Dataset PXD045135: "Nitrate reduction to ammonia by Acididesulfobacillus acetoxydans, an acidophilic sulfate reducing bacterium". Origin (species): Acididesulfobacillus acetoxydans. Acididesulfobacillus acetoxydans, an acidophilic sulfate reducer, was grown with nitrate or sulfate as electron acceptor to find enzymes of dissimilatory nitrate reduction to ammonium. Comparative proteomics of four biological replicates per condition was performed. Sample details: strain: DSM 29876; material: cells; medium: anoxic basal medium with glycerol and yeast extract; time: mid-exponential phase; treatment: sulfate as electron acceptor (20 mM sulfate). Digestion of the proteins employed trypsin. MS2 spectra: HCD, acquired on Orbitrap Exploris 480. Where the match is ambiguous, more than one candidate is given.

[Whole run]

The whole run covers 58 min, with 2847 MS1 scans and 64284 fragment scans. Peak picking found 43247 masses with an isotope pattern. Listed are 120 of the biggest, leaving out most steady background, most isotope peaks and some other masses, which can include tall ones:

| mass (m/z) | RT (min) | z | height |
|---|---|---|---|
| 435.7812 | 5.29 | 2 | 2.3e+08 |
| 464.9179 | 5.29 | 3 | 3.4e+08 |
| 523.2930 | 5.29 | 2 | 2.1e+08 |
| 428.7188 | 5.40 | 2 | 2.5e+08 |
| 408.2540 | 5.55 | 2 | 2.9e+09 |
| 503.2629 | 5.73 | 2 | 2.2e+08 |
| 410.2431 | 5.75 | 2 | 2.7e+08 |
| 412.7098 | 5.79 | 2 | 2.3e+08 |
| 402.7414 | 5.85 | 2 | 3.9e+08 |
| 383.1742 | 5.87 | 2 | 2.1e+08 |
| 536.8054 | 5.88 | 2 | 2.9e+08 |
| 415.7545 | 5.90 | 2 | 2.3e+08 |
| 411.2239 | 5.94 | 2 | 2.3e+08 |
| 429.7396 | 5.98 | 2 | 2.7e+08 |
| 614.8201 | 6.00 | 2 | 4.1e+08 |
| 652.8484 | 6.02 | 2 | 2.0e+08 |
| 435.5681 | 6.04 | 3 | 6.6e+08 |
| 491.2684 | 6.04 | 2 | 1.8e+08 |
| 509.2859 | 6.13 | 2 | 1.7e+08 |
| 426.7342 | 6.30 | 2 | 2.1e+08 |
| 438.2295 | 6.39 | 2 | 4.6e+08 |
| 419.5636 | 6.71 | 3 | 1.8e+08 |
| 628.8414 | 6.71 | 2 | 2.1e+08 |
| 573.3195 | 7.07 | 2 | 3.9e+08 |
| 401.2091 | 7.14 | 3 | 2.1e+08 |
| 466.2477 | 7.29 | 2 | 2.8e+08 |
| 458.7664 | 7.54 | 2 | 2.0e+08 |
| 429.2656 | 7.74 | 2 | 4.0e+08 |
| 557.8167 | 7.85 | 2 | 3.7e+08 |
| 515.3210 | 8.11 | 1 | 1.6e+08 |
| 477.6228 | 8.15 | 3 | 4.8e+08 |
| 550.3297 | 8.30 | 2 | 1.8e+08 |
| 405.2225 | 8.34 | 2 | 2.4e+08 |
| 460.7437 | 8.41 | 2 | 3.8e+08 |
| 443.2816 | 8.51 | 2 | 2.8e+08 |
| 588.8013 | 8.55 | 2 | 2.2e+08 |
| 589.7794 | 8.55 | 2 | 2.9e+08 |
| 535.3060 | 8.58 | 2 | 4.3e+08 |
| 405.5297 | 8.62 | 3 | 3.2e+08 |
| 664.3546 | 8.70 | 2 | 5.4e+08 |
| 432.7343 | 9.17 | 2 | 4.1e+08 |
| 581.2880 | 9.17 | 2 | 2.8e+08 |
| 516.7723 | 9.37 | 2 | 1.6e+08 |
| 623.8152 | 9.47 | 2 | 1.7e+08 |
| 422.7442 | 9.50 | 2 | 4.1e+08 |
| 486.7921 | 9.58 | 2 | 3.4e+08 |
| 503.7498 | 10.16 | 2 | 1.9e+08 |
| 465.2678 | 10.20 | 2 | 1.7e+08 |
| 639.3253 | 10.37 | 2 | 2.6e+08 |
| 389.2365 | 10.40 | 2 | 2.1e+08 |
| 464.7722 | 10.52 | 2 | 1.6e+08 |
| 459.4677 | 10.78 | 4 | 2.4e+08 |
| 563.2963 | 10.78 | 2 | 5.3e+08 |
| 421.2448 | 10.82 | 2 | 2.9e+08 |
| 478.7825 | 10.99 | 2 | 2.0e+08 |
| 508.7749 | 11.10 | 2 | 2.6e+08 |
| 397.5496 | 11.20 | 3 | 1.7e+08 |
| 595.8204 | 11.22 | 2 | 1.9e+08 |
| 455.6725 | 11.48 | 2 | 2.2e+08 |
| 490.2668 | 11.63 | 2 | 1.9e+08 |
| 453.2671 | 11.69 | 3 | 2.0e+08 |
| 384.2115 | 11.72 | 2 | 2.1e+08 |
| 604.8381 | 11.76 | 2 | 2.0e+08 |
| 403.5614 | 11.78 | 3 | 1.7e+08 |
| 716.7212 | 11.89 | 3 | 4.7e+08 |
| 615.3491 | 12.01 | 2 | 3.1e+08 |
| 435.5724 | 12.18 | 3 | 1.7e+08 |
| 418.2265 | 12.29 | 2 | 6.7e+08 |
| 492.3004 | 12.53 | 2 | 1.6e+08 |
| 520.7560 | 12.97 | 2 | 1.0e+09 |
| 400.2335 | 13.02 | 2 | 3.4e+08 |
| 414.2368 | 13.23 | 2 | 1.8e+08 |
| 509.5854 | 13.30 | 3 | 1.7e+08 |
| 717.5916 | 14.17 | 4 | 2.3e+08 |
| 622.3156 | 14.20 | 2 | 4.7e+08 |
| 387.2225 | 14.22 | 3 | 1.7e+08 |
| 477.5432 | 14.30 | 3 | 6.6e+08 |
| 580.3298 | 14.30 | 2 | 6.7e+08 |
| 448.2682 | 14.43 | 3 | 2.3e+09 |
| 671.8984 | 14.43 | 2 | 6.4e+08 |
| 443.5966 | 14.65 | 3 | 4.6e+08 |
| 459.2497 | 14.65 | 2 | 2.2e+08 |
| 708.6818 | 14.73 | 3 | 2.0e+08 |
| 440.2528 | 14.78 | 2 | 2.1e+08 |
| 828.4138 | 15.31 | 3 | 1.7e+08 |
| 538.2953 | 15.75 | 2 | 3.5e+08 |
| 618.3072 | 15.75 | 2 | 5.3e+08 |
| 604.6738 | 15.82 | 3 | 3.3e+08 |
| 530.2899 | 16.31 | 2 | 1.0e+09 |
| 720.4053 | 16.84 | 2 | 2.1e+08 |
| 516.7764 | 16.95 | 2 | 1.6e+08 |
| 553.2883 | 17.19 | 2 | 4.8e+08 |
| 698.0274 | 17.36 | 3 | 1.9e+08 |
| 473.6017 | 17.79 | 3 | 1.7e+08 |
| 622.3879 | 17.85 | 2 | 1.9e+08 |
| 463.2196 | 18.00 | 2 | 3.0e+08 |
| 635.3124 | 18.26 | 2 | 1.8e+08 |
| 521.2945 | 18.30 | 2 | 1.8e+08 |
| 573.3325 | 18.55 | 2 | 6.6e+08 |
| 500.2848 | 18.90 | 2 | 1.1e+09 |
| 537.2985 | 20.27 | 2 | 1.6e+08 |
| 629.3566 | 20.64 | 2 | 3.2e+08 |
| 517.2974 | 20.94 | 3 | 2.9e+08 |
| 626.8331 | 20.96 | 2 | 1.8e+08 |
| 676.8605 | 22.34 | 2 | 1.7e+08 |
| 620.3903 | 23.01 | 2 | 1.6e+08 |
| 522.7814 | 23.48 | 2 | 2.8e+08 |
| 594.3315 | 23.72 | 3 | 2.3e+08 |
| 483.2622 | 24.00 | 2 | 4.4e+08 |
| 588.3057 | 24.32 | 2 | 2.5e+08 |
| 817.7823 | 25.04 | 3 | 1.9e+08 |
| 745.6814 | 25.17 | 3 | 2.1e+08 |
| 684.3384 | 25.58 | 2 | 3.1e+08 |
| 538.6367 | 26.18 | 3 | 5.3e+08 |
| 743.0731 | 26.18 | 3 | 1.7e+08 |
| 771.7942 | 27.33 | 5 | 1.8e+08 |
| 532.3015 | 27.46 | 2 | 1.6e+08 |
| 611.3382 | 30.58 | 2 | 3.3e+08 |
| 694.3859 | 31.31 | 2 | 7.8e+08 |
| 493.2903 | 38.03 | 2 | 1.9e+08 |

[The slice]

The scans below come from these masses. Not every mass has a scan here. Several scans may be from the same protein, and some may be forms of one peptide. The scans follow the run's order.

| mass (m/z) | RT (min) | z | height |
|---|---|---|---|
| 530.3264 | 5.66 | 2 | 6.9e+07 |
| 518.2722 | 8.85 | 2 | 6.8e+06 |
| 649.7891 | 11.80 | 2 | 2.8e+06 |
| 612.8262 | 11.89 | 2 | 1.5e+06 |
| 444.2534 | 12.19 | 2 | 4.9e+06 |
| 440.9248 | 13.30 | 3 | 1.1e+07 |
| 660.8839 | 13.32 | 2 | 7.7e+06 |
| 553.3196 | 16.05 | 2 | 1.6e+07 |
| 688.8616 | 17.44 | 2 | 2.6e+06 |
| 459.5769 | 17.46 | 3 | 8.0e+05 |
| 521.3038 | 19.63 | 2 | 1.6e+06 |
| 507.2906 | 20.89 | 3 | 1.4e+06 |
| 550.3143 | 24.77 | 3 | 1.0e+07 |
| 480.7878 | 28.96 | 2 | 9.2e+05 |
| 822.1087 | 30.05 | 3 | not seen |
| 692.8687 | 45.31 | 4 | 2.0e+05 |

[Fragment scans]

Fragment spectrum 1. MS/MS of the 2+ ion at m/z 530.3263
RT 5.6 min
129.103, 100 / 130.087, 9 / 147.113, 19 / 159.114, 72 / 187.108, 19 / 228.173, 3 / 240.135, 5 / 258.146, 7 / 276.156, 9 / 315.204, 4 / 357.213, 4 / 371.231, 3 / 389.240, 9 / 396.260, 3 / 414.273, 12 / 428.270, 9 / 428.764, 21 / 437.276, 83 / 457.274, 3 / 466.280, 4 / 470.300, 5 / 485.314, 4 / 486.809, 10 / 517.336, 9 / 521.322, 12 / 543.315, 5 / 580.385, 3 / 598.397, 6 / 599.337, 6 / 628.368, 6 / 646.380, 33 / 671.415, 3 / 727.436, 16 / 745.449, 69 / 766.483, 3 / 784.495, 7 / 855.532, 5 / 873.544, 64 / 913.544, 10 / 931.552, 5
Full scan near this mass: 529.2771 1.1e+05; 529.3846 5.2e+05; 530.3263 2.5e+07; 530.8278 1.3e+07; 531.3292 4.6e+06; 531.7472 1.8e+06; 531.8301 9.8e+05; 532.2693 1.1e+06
Best candidate: SVKVEKLEK
ID confidence: 0.99
Close rivals: none close
From: Trigger factor (tig, A0A8S0Y1G2)
Assigned peaks: 129.103 [y1-H2O], 130.087 [y1-NH3], 147.113 [y1], 159.114 [a2], 187.108 [b2], 228.173 [VK internal], 258.146 [y2-H2O], 276.156 [y2], 315.204 [b3], 357.213 [KVE internal], 371.231 [y3-H2O], 389.240 [y3], 396.260 [b4-H2O], 414.273 [b4], 428.270 [y7-H2O^2+], 428.764 [y7-NH3^2+], 437.276 [y7^2+], 457.274 [b8^2+], 470.300 [VEKL internal], 485.314 [KVEK internal], 486.809 [y8^2+], 517.336 [y4], 521.322 [precursor-H2O^2+], 543.315 [b5], 628.368 [y5-H2O], 646.380 [y5], 671.415 [b6], 727.436 [y6-H2O], 745.449 [y6], 766.483 [b7-H2O], 784.495 [b7], 855.532 [y7-H2O], 873.544 [y7], 913.544 [b8]

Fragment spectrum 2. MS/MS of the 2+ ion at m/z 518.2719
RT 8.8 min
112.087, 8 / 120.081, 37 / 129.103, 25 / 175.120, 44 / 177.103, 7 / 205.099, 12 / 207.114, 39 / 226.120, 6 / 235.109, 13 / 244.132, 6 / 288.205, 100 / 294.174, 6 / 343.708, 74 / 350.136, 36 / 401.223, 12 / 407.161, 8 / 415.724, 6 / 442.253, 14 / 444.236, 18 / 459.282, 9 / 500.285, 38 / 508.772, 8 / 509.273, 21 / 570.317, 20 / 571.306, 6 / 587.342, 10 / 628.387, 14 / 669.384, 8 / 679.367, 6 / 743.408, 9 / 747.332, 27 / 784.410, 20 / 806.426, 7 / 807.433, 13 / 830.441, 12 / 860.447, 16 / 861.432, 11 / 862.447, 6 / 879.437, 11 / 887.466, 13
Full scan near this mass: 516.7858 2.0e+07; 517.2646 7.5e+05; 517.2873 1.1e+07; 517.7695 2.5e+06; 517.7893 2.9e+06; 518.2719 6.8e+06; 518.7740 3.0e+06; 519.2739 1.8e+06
Best candidate: SFDVQGARR
ID confidence: 0.99
Close rivals: none close
From: 5'-nucleotidase (DEACI_2595, A0A8S0XY23)
Assigned peaks: 112.087 [imm. R-NH3], 120.081 [imm. F], 175.120 [y1], 207.114 [a2], 235.109 [b2], 294.174 [y5^2+], 343.708 [y6^2+], 350.136 [b3], 401.223 [y7^2+], 442.253 [y4-NH3], 459.282 [y4], 509.273 [precursor-H2O^2+], 570.317 [y5-NH3], 587.342 [y5], 669.384 [y6-NH3], 784.410 [y7-NH3], 861.432 [b8]

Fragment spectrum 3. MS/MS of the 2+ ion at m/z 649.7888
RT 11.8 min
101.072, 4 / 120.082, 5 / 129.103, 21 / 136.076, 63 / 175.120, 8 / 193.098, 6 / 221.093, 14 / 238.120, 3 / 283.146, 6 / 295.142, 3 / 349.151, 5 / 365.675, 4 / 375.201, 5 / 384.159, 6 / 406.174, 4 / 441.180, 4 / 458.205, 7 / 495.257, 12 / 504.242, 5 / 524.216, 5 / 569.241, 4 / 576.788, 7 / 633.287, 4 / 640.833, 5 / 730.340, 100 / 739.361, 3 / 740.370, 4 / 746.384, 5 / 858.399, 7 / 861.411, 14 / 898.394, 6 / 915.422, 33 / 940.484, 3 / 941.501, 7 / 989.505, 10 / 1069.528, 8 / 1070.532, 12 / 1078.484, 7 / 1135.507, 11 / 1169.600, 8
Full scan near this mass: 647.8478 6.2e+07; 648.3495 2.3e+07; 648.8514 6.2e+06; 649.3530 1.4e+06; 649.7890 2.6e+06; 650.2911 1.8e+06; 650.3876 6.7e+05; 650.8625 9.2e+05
Best candidate: YGYGQPEEAER
ID confidence: 0.99
Close rivals: none close
From: 5'-nucleotidase (DEACI_2595, A0A8S0XY23)
Assigned peaks: 101.072 [imm. Q], 136.076 [imm. Y], 175.120 [y1], 193.098 [a2], 221.093 [b2], 349.151 [YGQ internal], 365.675 [y6^2+], 375.201 [y3], 384.159 [b3], 406.174 [GYGQ internal], 441.180 [b4], 504.242 [y4], 569.241 [b5], 633.287 [y5], 730.340 [y6], 858.399 [y7], 898.394 [y8-NH3], 915.422 [y8], 1078.484 [y9], 1135.507 [y10]

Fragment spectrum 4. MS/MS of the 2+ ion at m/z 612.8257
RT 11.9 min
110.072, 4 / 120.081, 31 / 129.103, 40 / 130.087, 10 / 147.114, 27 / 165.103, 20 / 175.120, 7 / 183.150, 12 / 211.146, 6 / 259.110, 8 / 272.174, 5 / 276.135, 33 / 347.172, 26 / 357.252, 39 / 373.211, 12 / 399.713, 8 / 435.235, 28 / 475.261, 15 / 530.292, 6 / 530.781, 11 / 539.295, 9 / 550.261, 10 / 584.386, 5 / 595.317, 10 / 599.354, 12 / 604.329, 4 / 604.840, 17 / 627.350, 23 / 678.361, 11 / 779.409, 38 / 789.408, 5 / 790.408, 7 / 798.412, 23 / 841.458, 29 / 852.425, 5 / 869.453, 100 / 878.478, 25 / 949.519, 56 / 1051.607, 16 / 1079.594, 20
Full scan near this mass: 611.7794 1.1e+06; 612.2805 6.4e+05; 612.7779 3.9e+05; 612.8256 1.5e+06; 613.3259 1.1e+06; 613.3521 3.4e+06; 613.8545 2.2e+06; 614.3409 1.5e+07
Best candidate: FQAVTKDYPR
ID confidence: 0.99
Close rivals: none close
From: protein-tyrosine-phosphatase (DEACI_2071, A0A8S0Y0I0)
Assigned peaks: 120.081 [imm. F], 175.120 [y1], 259.110 [b2-NH3], 272.174 [y2], 276.135 [b2], 347.172 [b3], 435.235 [y3], 475.261 [y8^2+], 530.292 [y9-H2O^2+], 530.781 [y9-NH3^2+], 539.295 [y9^2+], 550.261 [y4], 678.361 [y5], 779.409 [y6], 790.408 [b7], 878.478 [y7], 949.519 [y8]
Apparently also in the isolation window: RILEDNGAPIK, 2+, precursor 613.35. Ions: 147.114 [y1], 357.252 [y3], 599.354 [y6], 627.350 [b5], 798.412 [b7], 869.453 [b8], 1079.594 [b10]

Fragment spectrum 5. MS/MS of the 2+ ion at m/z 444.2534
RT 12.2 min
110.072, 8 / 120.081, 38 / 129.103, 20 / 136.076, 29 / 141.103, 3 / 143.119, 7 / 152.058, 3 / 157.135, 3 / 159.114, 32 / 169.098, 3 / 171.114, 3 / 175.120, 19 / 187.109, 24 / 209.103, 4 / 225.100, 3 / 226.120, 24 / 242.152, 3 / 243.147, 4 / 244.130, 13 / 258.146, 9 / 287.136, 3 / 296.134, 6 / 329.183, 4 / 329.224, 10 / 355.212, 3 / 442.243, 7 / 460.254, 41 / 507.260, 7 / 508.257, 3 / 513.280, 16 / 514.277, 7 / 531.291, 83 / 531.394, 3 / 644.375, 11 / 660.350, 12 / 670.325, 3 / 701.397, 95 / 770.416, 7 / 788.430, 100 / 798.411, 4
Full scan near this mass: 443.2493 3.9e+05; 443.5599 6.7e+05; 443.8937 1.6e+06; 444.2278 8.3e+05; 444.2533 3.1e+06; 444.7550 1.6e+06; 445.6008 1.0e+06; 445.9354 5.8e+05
Best candidate: VSGLAGVER
ID confidence: 0.99
Close rivals: none close
From: D-lysine 5,6-aminomutase alpha subunit (DEACI_2074, A0A8S0W384)
Assigned peaks: 143.119 [GL-CO internal], 159.114 [a2], 169.098 [b2-H2O], 171.114 [GL internal], 175.120 [y1], 187.109 [b2], 226.120 [b3-H2O], 242.152 [GLA internal], 244.130 [b3], 258.146 [SGL internal], 287.136 [y2-NH3], 329.183 [SGLA internal], 442.243 [y4-H2O], 460.254 [y4], 513.280 [y5-H2O], 531.291 [y5], 644.375 [y6], 701.397 [y7], 770.416 [y8-H2O], 788.430 [y8]
Apparently also in the isolation window: NKYTYFASHAK, 3+, precursor 443.89. Ions: 243.147 [b2], 355.212 [y3], 507.260 [b4], 660.350 [y6], 670.325 [b5]

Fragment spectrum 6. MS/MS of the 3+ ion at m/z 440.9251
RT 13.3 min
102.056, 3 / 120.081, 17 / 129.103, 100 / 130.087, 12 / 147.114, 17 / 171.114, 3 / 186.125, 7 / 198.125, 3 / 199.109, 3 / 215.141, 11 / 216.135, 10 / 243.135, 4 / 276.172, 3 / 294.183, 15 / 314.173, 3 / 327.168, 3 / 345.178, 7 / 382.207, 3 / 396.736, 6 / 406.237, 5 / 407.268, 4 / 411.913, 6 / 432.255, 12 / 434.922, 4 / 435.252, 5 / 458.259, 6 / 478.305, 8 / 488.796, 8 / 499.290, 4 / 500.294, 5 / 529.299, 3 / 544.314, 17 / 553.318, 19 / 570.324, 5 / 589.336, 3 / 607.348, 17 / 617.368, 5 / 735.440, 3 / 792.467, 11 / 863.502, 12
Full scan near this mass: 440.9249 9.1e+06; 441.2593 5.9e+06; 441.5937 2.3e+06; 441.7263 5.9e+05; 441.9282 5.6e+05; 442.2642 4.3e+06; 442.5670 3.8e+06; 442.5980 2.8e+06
Best candidate: SKELAGKEALFK
ID confidence: 0.99
Close rivals: none close
From: Trigger factor (tig, A0A8S0Y1G2)
Assigned peaks: 102.056 [imm. E], 120.081 [imm. F], 129.103 [y1-H2O], 130.087 [y1-NH3], 147.114 [y1], 186.125 [GK internal], 198.125 [b2-H2O], 199.109 [b2-NH3], 215.141 [EL-CO internal], 216.135 [b2], 243.135 [EL internal], 276.172 [y2-H2O], 294.183 [y2], 314.173 [ELA internal], 327.168 [b3-H2O], 345.178 [b3], 396.736 [y7^2+], 407.268 [y3], 411.913 [y11^3+], 432.255 [y8^2+], 434.922 [precursor-H2O^3+], 435.252 [precursor-NH3^3+], 458.259 [b4], 478.305 [y4], 488.796 [y9^2+], 529.299 [b5], 544.314 [y10-H2O^2+], 553.318 [y10^2+], 589.336 [y5-H2O], 607.348 [y5], 617.368 [y11^2+], 735.440 [y6], 792.467 [y7], 863.502 [y8]

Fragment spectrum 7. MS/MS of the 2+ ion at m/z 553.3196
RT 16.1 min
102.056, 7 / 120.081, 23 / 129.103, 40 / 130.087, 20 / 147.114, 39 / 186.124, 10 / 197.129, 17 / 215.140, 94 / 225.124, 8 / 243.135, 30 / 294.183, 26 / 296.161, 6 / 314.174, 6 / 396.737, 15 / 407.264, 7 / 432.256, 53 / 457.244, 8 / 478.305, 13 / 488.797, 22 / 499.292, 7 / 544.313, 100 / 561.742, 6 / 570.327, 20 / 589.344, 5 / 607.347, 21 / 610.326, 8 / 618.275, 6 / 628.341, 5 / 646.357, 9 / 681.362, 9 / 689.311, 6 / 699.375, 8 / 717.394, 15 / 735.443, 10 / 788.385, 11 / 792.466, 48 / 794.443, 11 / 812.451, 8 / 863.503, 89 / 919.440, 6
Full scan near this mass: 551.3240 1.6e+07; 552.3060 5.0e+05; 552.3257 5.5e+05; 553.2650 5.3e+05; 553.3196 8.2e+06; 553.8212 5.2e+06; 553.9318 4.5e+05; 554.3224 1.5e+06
Compared with scan 6, this peptide measures about 215.13 Da lighter. Recurring here: that scan's y4, y5, y6, y7, y7^2+, y8, y8^2+ and y9^2+. Shifted by that mass: scan 6's b4 to 243.135 (b2 here), b5 to 314.174 (b3 here).
Best candidate: ELAGKEALFK
ID confidence: 0.99
Close rivals: none close
From: Trigger factor (tig, A0A8S0Y1G2)
Assigned peaks: 102.056 [a1], 120.081 [imm. F], 129.103 [y1-H2O], 130.087 [y1-NH3], 147.114 [y1], 186.124 [GK internal], 215.140 [a2], 225.124 [b2-H2O], 243.135 [b2], 294.183 [y2], 296.161 [b3-H2O], 314.174 [b3], 396.737 [y7^2+], 407.264 [y3], 432.256 [y8^2+], 478.305 [y4], 488.797 [y9^2+], 499.292 [b5], 544.313 [precursor-H2O^2+], 589.344 [y5-H2O], 607.347 [y5], 610.326 [b6-H2O], 681.362 [b7-H2O], 699.375 [b7], 735.443 [y6], 792.466 [y7], 794.443 [b8-H2O], 812.451 [b8], 863.503 [y8]

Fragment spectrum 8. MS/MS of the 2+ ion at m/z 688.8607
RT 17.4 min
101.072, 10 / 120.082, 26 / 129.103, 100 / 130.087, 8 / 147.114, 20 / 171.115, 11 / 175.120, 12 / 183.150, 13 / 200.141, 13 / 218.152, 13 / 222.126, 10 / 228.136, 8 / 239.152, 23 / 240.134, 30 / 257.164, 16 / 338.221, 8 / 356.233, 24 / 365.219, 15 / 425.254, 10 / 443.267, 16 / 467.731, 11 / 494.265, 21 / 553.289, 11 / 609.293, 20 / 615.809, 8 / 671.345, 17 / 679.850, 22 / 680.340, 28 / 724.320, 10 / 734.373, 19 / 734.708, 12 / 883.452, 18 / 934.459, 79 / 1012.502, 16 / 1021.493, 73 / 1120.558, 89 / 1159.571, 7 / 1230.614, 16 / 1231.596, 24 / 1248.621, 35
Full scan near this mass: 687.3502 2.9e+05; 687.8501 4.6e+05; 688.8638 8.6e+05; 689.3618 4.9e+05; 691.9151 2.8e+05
Best candidate: KQVSPLDDEFAK
ID confidence: 0.99
Close rivals: none close
From: Trigger factor (tig, A0A8S0Y1G2)
Assigned peaks: 101.072 [imm. Q], 120.082 [imm. F], 129.103 [y1-H2O], 130.087 [y1-NH3], 147.114 [y1], 200.141 [y2-H2O], 218.152 [y2], 228.136 [QV internal], 239.152 [b2-H2O], 240.134 [b2-NH3], 257.164 [b2], 338.221 [b3-H2O], 356.233 [b3], 365.219 [y3], 425.254 [b4-H2O], 443.267 [b4], 467.731 [y8^2+], 494.265 [y4], 609.293 [y5], 615.809 [b11^2+], 679.850 [precursor-H2O^2+], 724.320 [y6], 883.452 [b8], 934.459 [y8], 1012.502 [b9], 1021.493 [y9], 1120.558 [y10], 1159.571 [b10], 1230.614 [b11], 1231.596 [y11-NH3], 1248.621 [y11]

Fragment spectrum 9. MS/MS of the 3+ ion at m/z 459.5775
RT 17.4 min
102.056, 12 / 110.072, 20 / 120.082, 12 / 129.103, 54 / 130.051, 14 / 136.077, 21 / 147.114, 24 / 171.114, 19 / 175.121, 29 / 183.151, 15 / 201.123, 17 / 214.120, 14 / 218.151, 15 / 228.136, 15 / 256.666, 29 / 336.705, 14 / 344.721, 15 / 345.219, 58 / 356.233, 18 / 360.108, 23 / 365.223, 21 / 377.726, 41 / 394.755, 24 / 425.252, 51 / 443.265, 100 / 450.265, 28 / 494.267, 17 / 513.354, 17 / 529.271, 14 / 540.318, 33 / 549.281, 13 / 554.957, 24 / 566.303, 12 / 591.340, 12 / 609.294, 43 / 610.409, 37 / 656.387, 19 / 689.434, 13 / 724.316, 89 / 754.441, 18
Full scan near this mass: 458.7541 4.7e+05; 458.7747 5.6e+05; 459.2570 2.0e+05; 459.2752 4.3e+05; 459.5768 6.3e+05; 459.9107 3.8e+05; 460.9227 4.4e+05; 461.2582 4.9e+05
Same neutral mass as scan 8, at another charge and at about the same time. Shared peaks include that scan's b3, b4, y1, y2, y3, y4, y5 and y6.
Best candidate: KQVSPLDDEFAK
ID confidence: 0.99
Close rivals: none close
From: Trigger factor (tig, A0A8S0Y1G2)
Assigned peaks: 102.056 [imm. E], 120.082 [imm. F], 129.103 [y1-H2O], 147.114 [y1], 201.123 [y2-NH3], 218.151 [y2], 228.136 [QV internal], 356.233 [b3], 360.108 [DDE internal], 365.223 [y3], 425.252 [b4-H2O], 443.265 [b4], 494.267 [y4], 540.318 [b5], 609.294 [y5], 724.316 [y6]

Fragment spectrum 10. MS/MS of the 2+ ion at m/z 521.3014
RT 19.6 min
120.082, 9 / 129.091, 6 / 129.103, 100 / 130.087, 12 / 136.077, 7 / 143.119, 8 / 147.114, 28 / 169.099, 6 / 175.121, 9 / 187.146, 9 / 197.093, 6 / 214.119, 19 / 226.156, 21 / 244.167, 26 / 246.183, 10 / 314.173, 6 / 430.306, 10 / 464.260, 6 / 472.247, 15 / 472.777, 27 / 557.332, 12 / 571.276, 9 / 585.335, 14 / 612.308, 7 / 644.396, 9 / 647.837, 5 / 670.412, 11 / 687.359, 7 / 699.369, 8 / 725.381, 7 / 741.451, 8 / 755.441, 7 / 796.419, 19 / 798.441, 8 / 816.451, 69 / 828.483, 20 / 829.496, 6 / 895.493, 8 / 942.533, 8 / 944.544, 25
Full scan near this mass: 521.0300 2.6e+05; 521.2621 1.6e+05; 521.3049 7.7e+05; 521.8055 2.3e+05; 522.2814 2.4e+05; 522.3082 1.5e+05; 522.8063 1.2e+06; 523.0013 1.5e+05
Best candidate: VNSALAEIPK
ID confidence: 0.99
Close rivals: none close
From: Acetoacetate-CoA ligase/acetate-CoA ligase (DEACI_0118, A0A8S0WDS1)
Assigned peaks: 129.103 [y1-H2O], 130.087 [y1-NH3], 147.114 [y1], 197.093 [b2-NH3], 214.119 [b2], 226.156 [y2-H2O], 244.167 [y2], 314.173 [LAE internal], 557.332 [y5], 670.412 [y6], 741.451 [y7], 798.441 [b8], 828.483 [y8], 895.493 [b9], 942.533 [y9]

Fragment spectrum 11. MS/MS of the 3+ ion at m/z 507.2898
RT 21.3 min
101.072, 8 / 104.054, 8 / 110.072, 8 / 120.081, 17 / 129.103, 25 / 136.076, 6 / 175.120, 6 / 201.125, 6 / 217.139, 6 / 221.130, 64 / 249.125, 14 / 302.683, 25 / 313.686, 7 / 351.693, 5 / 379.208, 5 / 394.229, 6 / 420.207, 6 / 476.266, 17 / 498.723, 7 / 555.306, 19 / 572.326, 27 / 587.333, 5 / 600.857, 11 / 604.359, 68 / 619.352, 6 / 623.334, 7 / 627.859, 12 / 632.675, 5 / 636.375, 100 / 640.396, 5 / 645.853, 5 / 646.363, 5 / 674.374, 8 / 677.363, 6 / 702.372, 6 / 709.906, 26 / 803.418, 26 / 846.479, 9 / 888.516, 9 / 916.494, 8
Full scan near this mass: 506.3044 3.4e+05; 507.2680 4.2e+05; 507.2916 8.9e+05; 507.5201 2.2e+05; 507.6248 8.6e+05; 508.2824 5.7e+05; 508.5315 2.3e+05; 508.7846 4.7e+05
Best candidate: TFANRVNIPGFRK
ID confidence: 0.90
Close rivals: none close
From: Trigger factor (tig, A0A8S0Y1G2)
Assigned peaks: 120.081 [imm. F], 129.103 [y1-H2O], 221.130 [a2], 249.125 [b2], 302.683 [y5^2+], 587.333 [y5-NH3], 600.857 [y10^2+], 604.359 [y5], 627.859 [y11-NH3^2+], 636.375 [y11^2+], 709.906 [y12^2+], 803.418 [b7], 916.494 [b8]

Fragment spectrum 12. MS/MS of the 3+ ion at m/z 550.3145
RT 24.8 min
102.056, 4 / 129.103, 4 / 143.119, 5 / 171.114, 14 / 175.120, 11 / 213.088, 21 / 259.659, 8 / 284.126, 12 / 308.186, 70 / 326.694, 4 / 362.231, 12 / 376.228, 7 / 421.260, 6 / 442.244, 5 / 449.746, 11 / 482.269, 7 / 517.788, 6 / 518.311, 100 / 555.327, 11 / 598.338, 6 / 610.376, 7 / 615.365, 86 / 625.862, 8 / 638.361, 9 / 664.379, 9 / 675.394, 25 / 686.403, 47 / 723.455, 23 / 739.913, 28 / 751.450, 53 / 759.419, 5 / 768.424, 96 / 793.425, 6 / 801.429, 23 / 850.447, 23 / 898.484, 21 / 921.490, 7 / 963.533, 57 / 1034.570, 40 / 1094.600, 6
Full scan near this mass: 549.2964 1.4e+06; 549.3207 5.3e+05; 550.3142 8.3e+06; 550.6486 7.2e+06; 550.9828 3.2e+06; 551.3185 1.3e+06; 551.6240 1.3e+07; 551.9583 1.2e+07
Best candidate: LGEVRPVPDAPPFVR
ID confidence: 0.99
Close rivals: none close
From: CheW-like domain protein (DEACI_0243, A0A8S0X154)
Assigned peaks: 102.056 [imm. E], 143.119 [a2], 171.114 [b2], 175.120 [y1], 213.088 [PD internal], 259.659 [y4^2+], 284.126 [PDA internal], 308.186 [y5^2+], 326.694 [b6^2+], 376.228 [b7^2+], 421.260 [y3], 442.244 [GEVR internal], 449.746 [y8^2+], 482.269 [b9^2+], 517.788 [b10^2+], 518.311 [y4], 555.327 [b5], 598.338 [y5-NH3], 615.365 [y5], 625.862 [y11^2+], 675.394 [y12^2+], 686.403 [y6], 723.455 [a7], 739.913 [y13^2+], 751.450 [b7], 759.419 [y14-H2O^2+], 768.424 [y14^2+], 801.429 [y7], 898.484 [y8], 963.533 [b9], 1034.570 [b10], 1094.600 [y10]

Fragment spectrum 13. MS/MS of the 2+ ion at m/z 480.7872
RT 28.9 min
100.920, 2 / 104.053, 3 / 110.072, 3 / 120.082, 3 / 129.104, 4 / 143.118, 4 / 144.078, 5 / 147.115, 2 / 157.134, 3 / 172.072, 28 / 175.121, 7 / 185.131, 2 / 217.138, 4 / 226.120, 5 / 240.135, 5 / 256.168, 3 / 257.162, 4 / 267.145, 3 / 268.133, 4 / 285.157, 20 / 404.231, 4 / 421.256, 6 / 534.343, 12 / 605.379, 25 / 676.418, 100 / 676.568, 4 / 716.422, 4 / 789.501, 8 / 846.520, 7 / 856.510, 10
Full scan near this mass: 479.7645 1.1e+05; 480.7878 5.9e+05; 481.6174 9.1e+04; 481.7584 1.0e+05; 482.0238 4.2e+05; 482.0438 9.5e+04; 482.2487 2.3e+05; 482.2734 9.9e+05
Best candidate: NGIAAIFVR
ID confidence: 0.99
Close rivals: none close
From: 5'-nucleotidase (DEACI_2595, A0A8S0XY23)
Assigned peaks: 120.082 [imm. F], 144.078 [a2], 157.134 [IA-CO internal], 172.072 [b2], 175.121 [y1], 185.131 [IA internal], 256.168 [IAA internal], 257.162 [a3], 267.145 [b3-H2O], 268.133 [b3-NH3], 285.157 [b3], 404.231 [y3-NH3], 421.256 [y3], 534.343 [y4], 605.379 [y5], 676.418 [y6], 789.501 [y7], 846.520 [y8]

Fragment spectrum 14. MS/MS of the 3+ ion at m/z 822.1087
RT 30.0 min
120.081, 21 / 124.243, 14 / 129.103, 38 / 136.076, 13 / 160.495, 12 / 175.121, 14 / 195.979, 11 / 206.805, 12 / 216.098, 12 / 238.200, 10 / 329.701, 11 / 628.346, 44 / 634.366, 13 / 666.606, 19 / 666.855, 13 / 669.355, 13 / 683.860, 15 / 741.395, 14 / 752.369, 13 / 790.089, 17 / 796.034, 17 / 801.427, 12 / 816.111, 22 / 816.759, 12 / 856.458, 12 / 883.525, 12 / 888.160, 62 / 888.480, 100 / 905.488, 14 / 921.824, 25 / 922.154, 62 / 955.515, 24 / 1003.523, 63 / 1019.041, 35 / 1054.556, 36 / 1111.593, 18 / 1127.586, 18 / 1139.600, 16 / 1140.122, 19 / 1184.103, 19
Best candidate: VSGLAGVERAVEGQGPTN(+0.98)IPNLER
ID confidence: 0.85
Close rivals: another sequence or form (0.15)
From: D-lysine 5,6-aminomutase alpha subunit (DEACI_2074, A0A8S0W384)
Assigned peaks: 175.121 [y1], 628.346 [y5], 816.111 [precursor-H2O^3+], 856.458 [y7], 1019.041 [y19^2+], 1054.556 [y9], 1111.593 [y10], 1139.600 [y22^2+]

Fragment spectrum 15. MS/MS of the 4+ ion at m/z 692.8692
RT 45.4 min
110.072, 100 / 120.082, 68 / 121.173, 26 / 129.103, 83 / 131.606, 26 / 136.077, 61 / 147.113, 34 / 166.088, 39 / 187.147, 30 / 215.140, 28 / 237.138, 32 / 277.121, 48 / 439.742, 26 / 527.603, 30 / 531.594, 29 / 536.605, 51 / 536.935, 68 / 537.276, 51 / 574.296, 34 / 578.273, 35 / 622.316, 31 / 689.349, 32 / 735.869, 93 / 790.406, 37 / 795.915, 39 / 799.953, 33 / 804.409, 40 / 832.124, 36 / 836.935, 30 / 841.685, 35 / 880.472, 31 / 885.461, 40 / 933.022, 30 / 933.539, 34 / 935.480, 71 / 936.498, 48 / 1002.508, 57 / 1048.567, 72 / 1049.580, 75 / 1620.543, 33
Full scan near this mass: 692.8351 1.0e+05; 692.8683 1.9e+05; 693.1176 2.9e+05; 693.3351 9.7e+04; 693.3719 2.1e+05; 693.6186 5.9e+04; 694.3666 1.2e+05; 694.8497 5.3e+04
Best candidate: HVGKETLYNEALDHLLGPTYAEAVK
ID confidence: 0.90
Close rivals: none close
From: Trigger factor (tig, A0A8S0Y1G2)
Assigned peaks: 110.072 [imm. H], 129.103 [y1-H2O], 136.077 [imm. Y], 147.113 [y1], 237.138 [b2], 439.742 [y8^2+], 536.605 [b14^3+], 536.935 [b14^3+ isotope], 574.296 [b15^3+], 735.869 [b13^2+], 804.409 [b14^2+], 935.480 [y9], 1002.508 [y18^2+], 1048.567 [y10]

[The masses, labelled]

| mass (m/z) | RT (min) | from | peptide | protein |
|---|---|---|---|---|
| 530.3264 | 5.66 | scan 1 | SVKVEKLEK | tig |
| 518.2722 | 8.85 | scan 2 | SFDVQGARR | 5'-nucleotidase (A0A8S0XY23) |
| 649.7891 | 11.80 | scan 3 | YGYGQPEEAER | 5'-nucleotidase (A0A8S0XY23) |
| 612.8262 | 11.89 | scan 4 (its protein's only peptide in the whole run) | FQAVTKDYPR | protein-tyrosine-phosphatase (A0A8S0Y0I0) (rests on one peptide) |
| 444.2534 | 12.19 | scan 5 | VSGLAGVER | D-lysine 5,6-aminomutase alpha subunit (A0A8S0W384) |
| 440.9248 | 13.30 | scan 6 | SKELAGKEALFK | tig |
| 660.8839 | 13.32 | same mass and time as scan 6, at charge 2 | SKELAGKEALFK | tig |
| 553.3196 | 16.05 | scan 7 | ELAGKEALFK | tig |
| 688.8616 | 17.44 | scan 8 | KQVSPLDDEFAK | tig |
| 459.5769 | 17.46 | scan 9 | KQVSPLDDEFAK | tig |
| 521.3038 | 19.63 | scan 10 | VNSALAEIPK | Acetoacetate-CoA ligase/acetate-CoA ligase (A0A8S0WDS1) |
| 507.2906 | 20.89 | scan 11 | TFANRVNIPGFRK | tig |
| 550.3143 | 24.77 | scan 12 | LGEVRPVPDAPPFVR | CheW-like domain protein (A0A8S0X154) |
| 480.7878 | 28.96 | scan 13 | NGIAAIFVR | 5'-nucleotidase (A0A8S0XY23) |
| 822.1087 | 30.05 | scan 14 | VSGLAGVERAVEGQGPTN(+0.98)IPNLER | D-lysine 5,6-aminomutase alpha subunit (A0A8S0W384) |
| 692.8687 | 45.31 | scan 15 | HVGKETLYNEALDHLLGPTYAEAVK | tig |

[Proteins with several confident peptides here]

- Scans 1, 6, 7, 8, 9, 11 and 15: 6 peptides of Trigger factor (tig, A0A8S0Y1G2). These scans cover residues 2-10, 34-46, 57-81, 225-236 and 245-256 of its 427 residues.
- Scans 2, 3 and 13: 3 peptides of 5'-nucleotidase (DEACI_2595, A0A8S0XY23). These scans cover residues 170-198 of its 216 residues.
- Scans 5 and 14: 2 peptides of D-lysine 5,6-aminomutase alpha subunit (DEACI_2074, A0A8S0W384). These scans cover residues 535-558 of its 886 residues.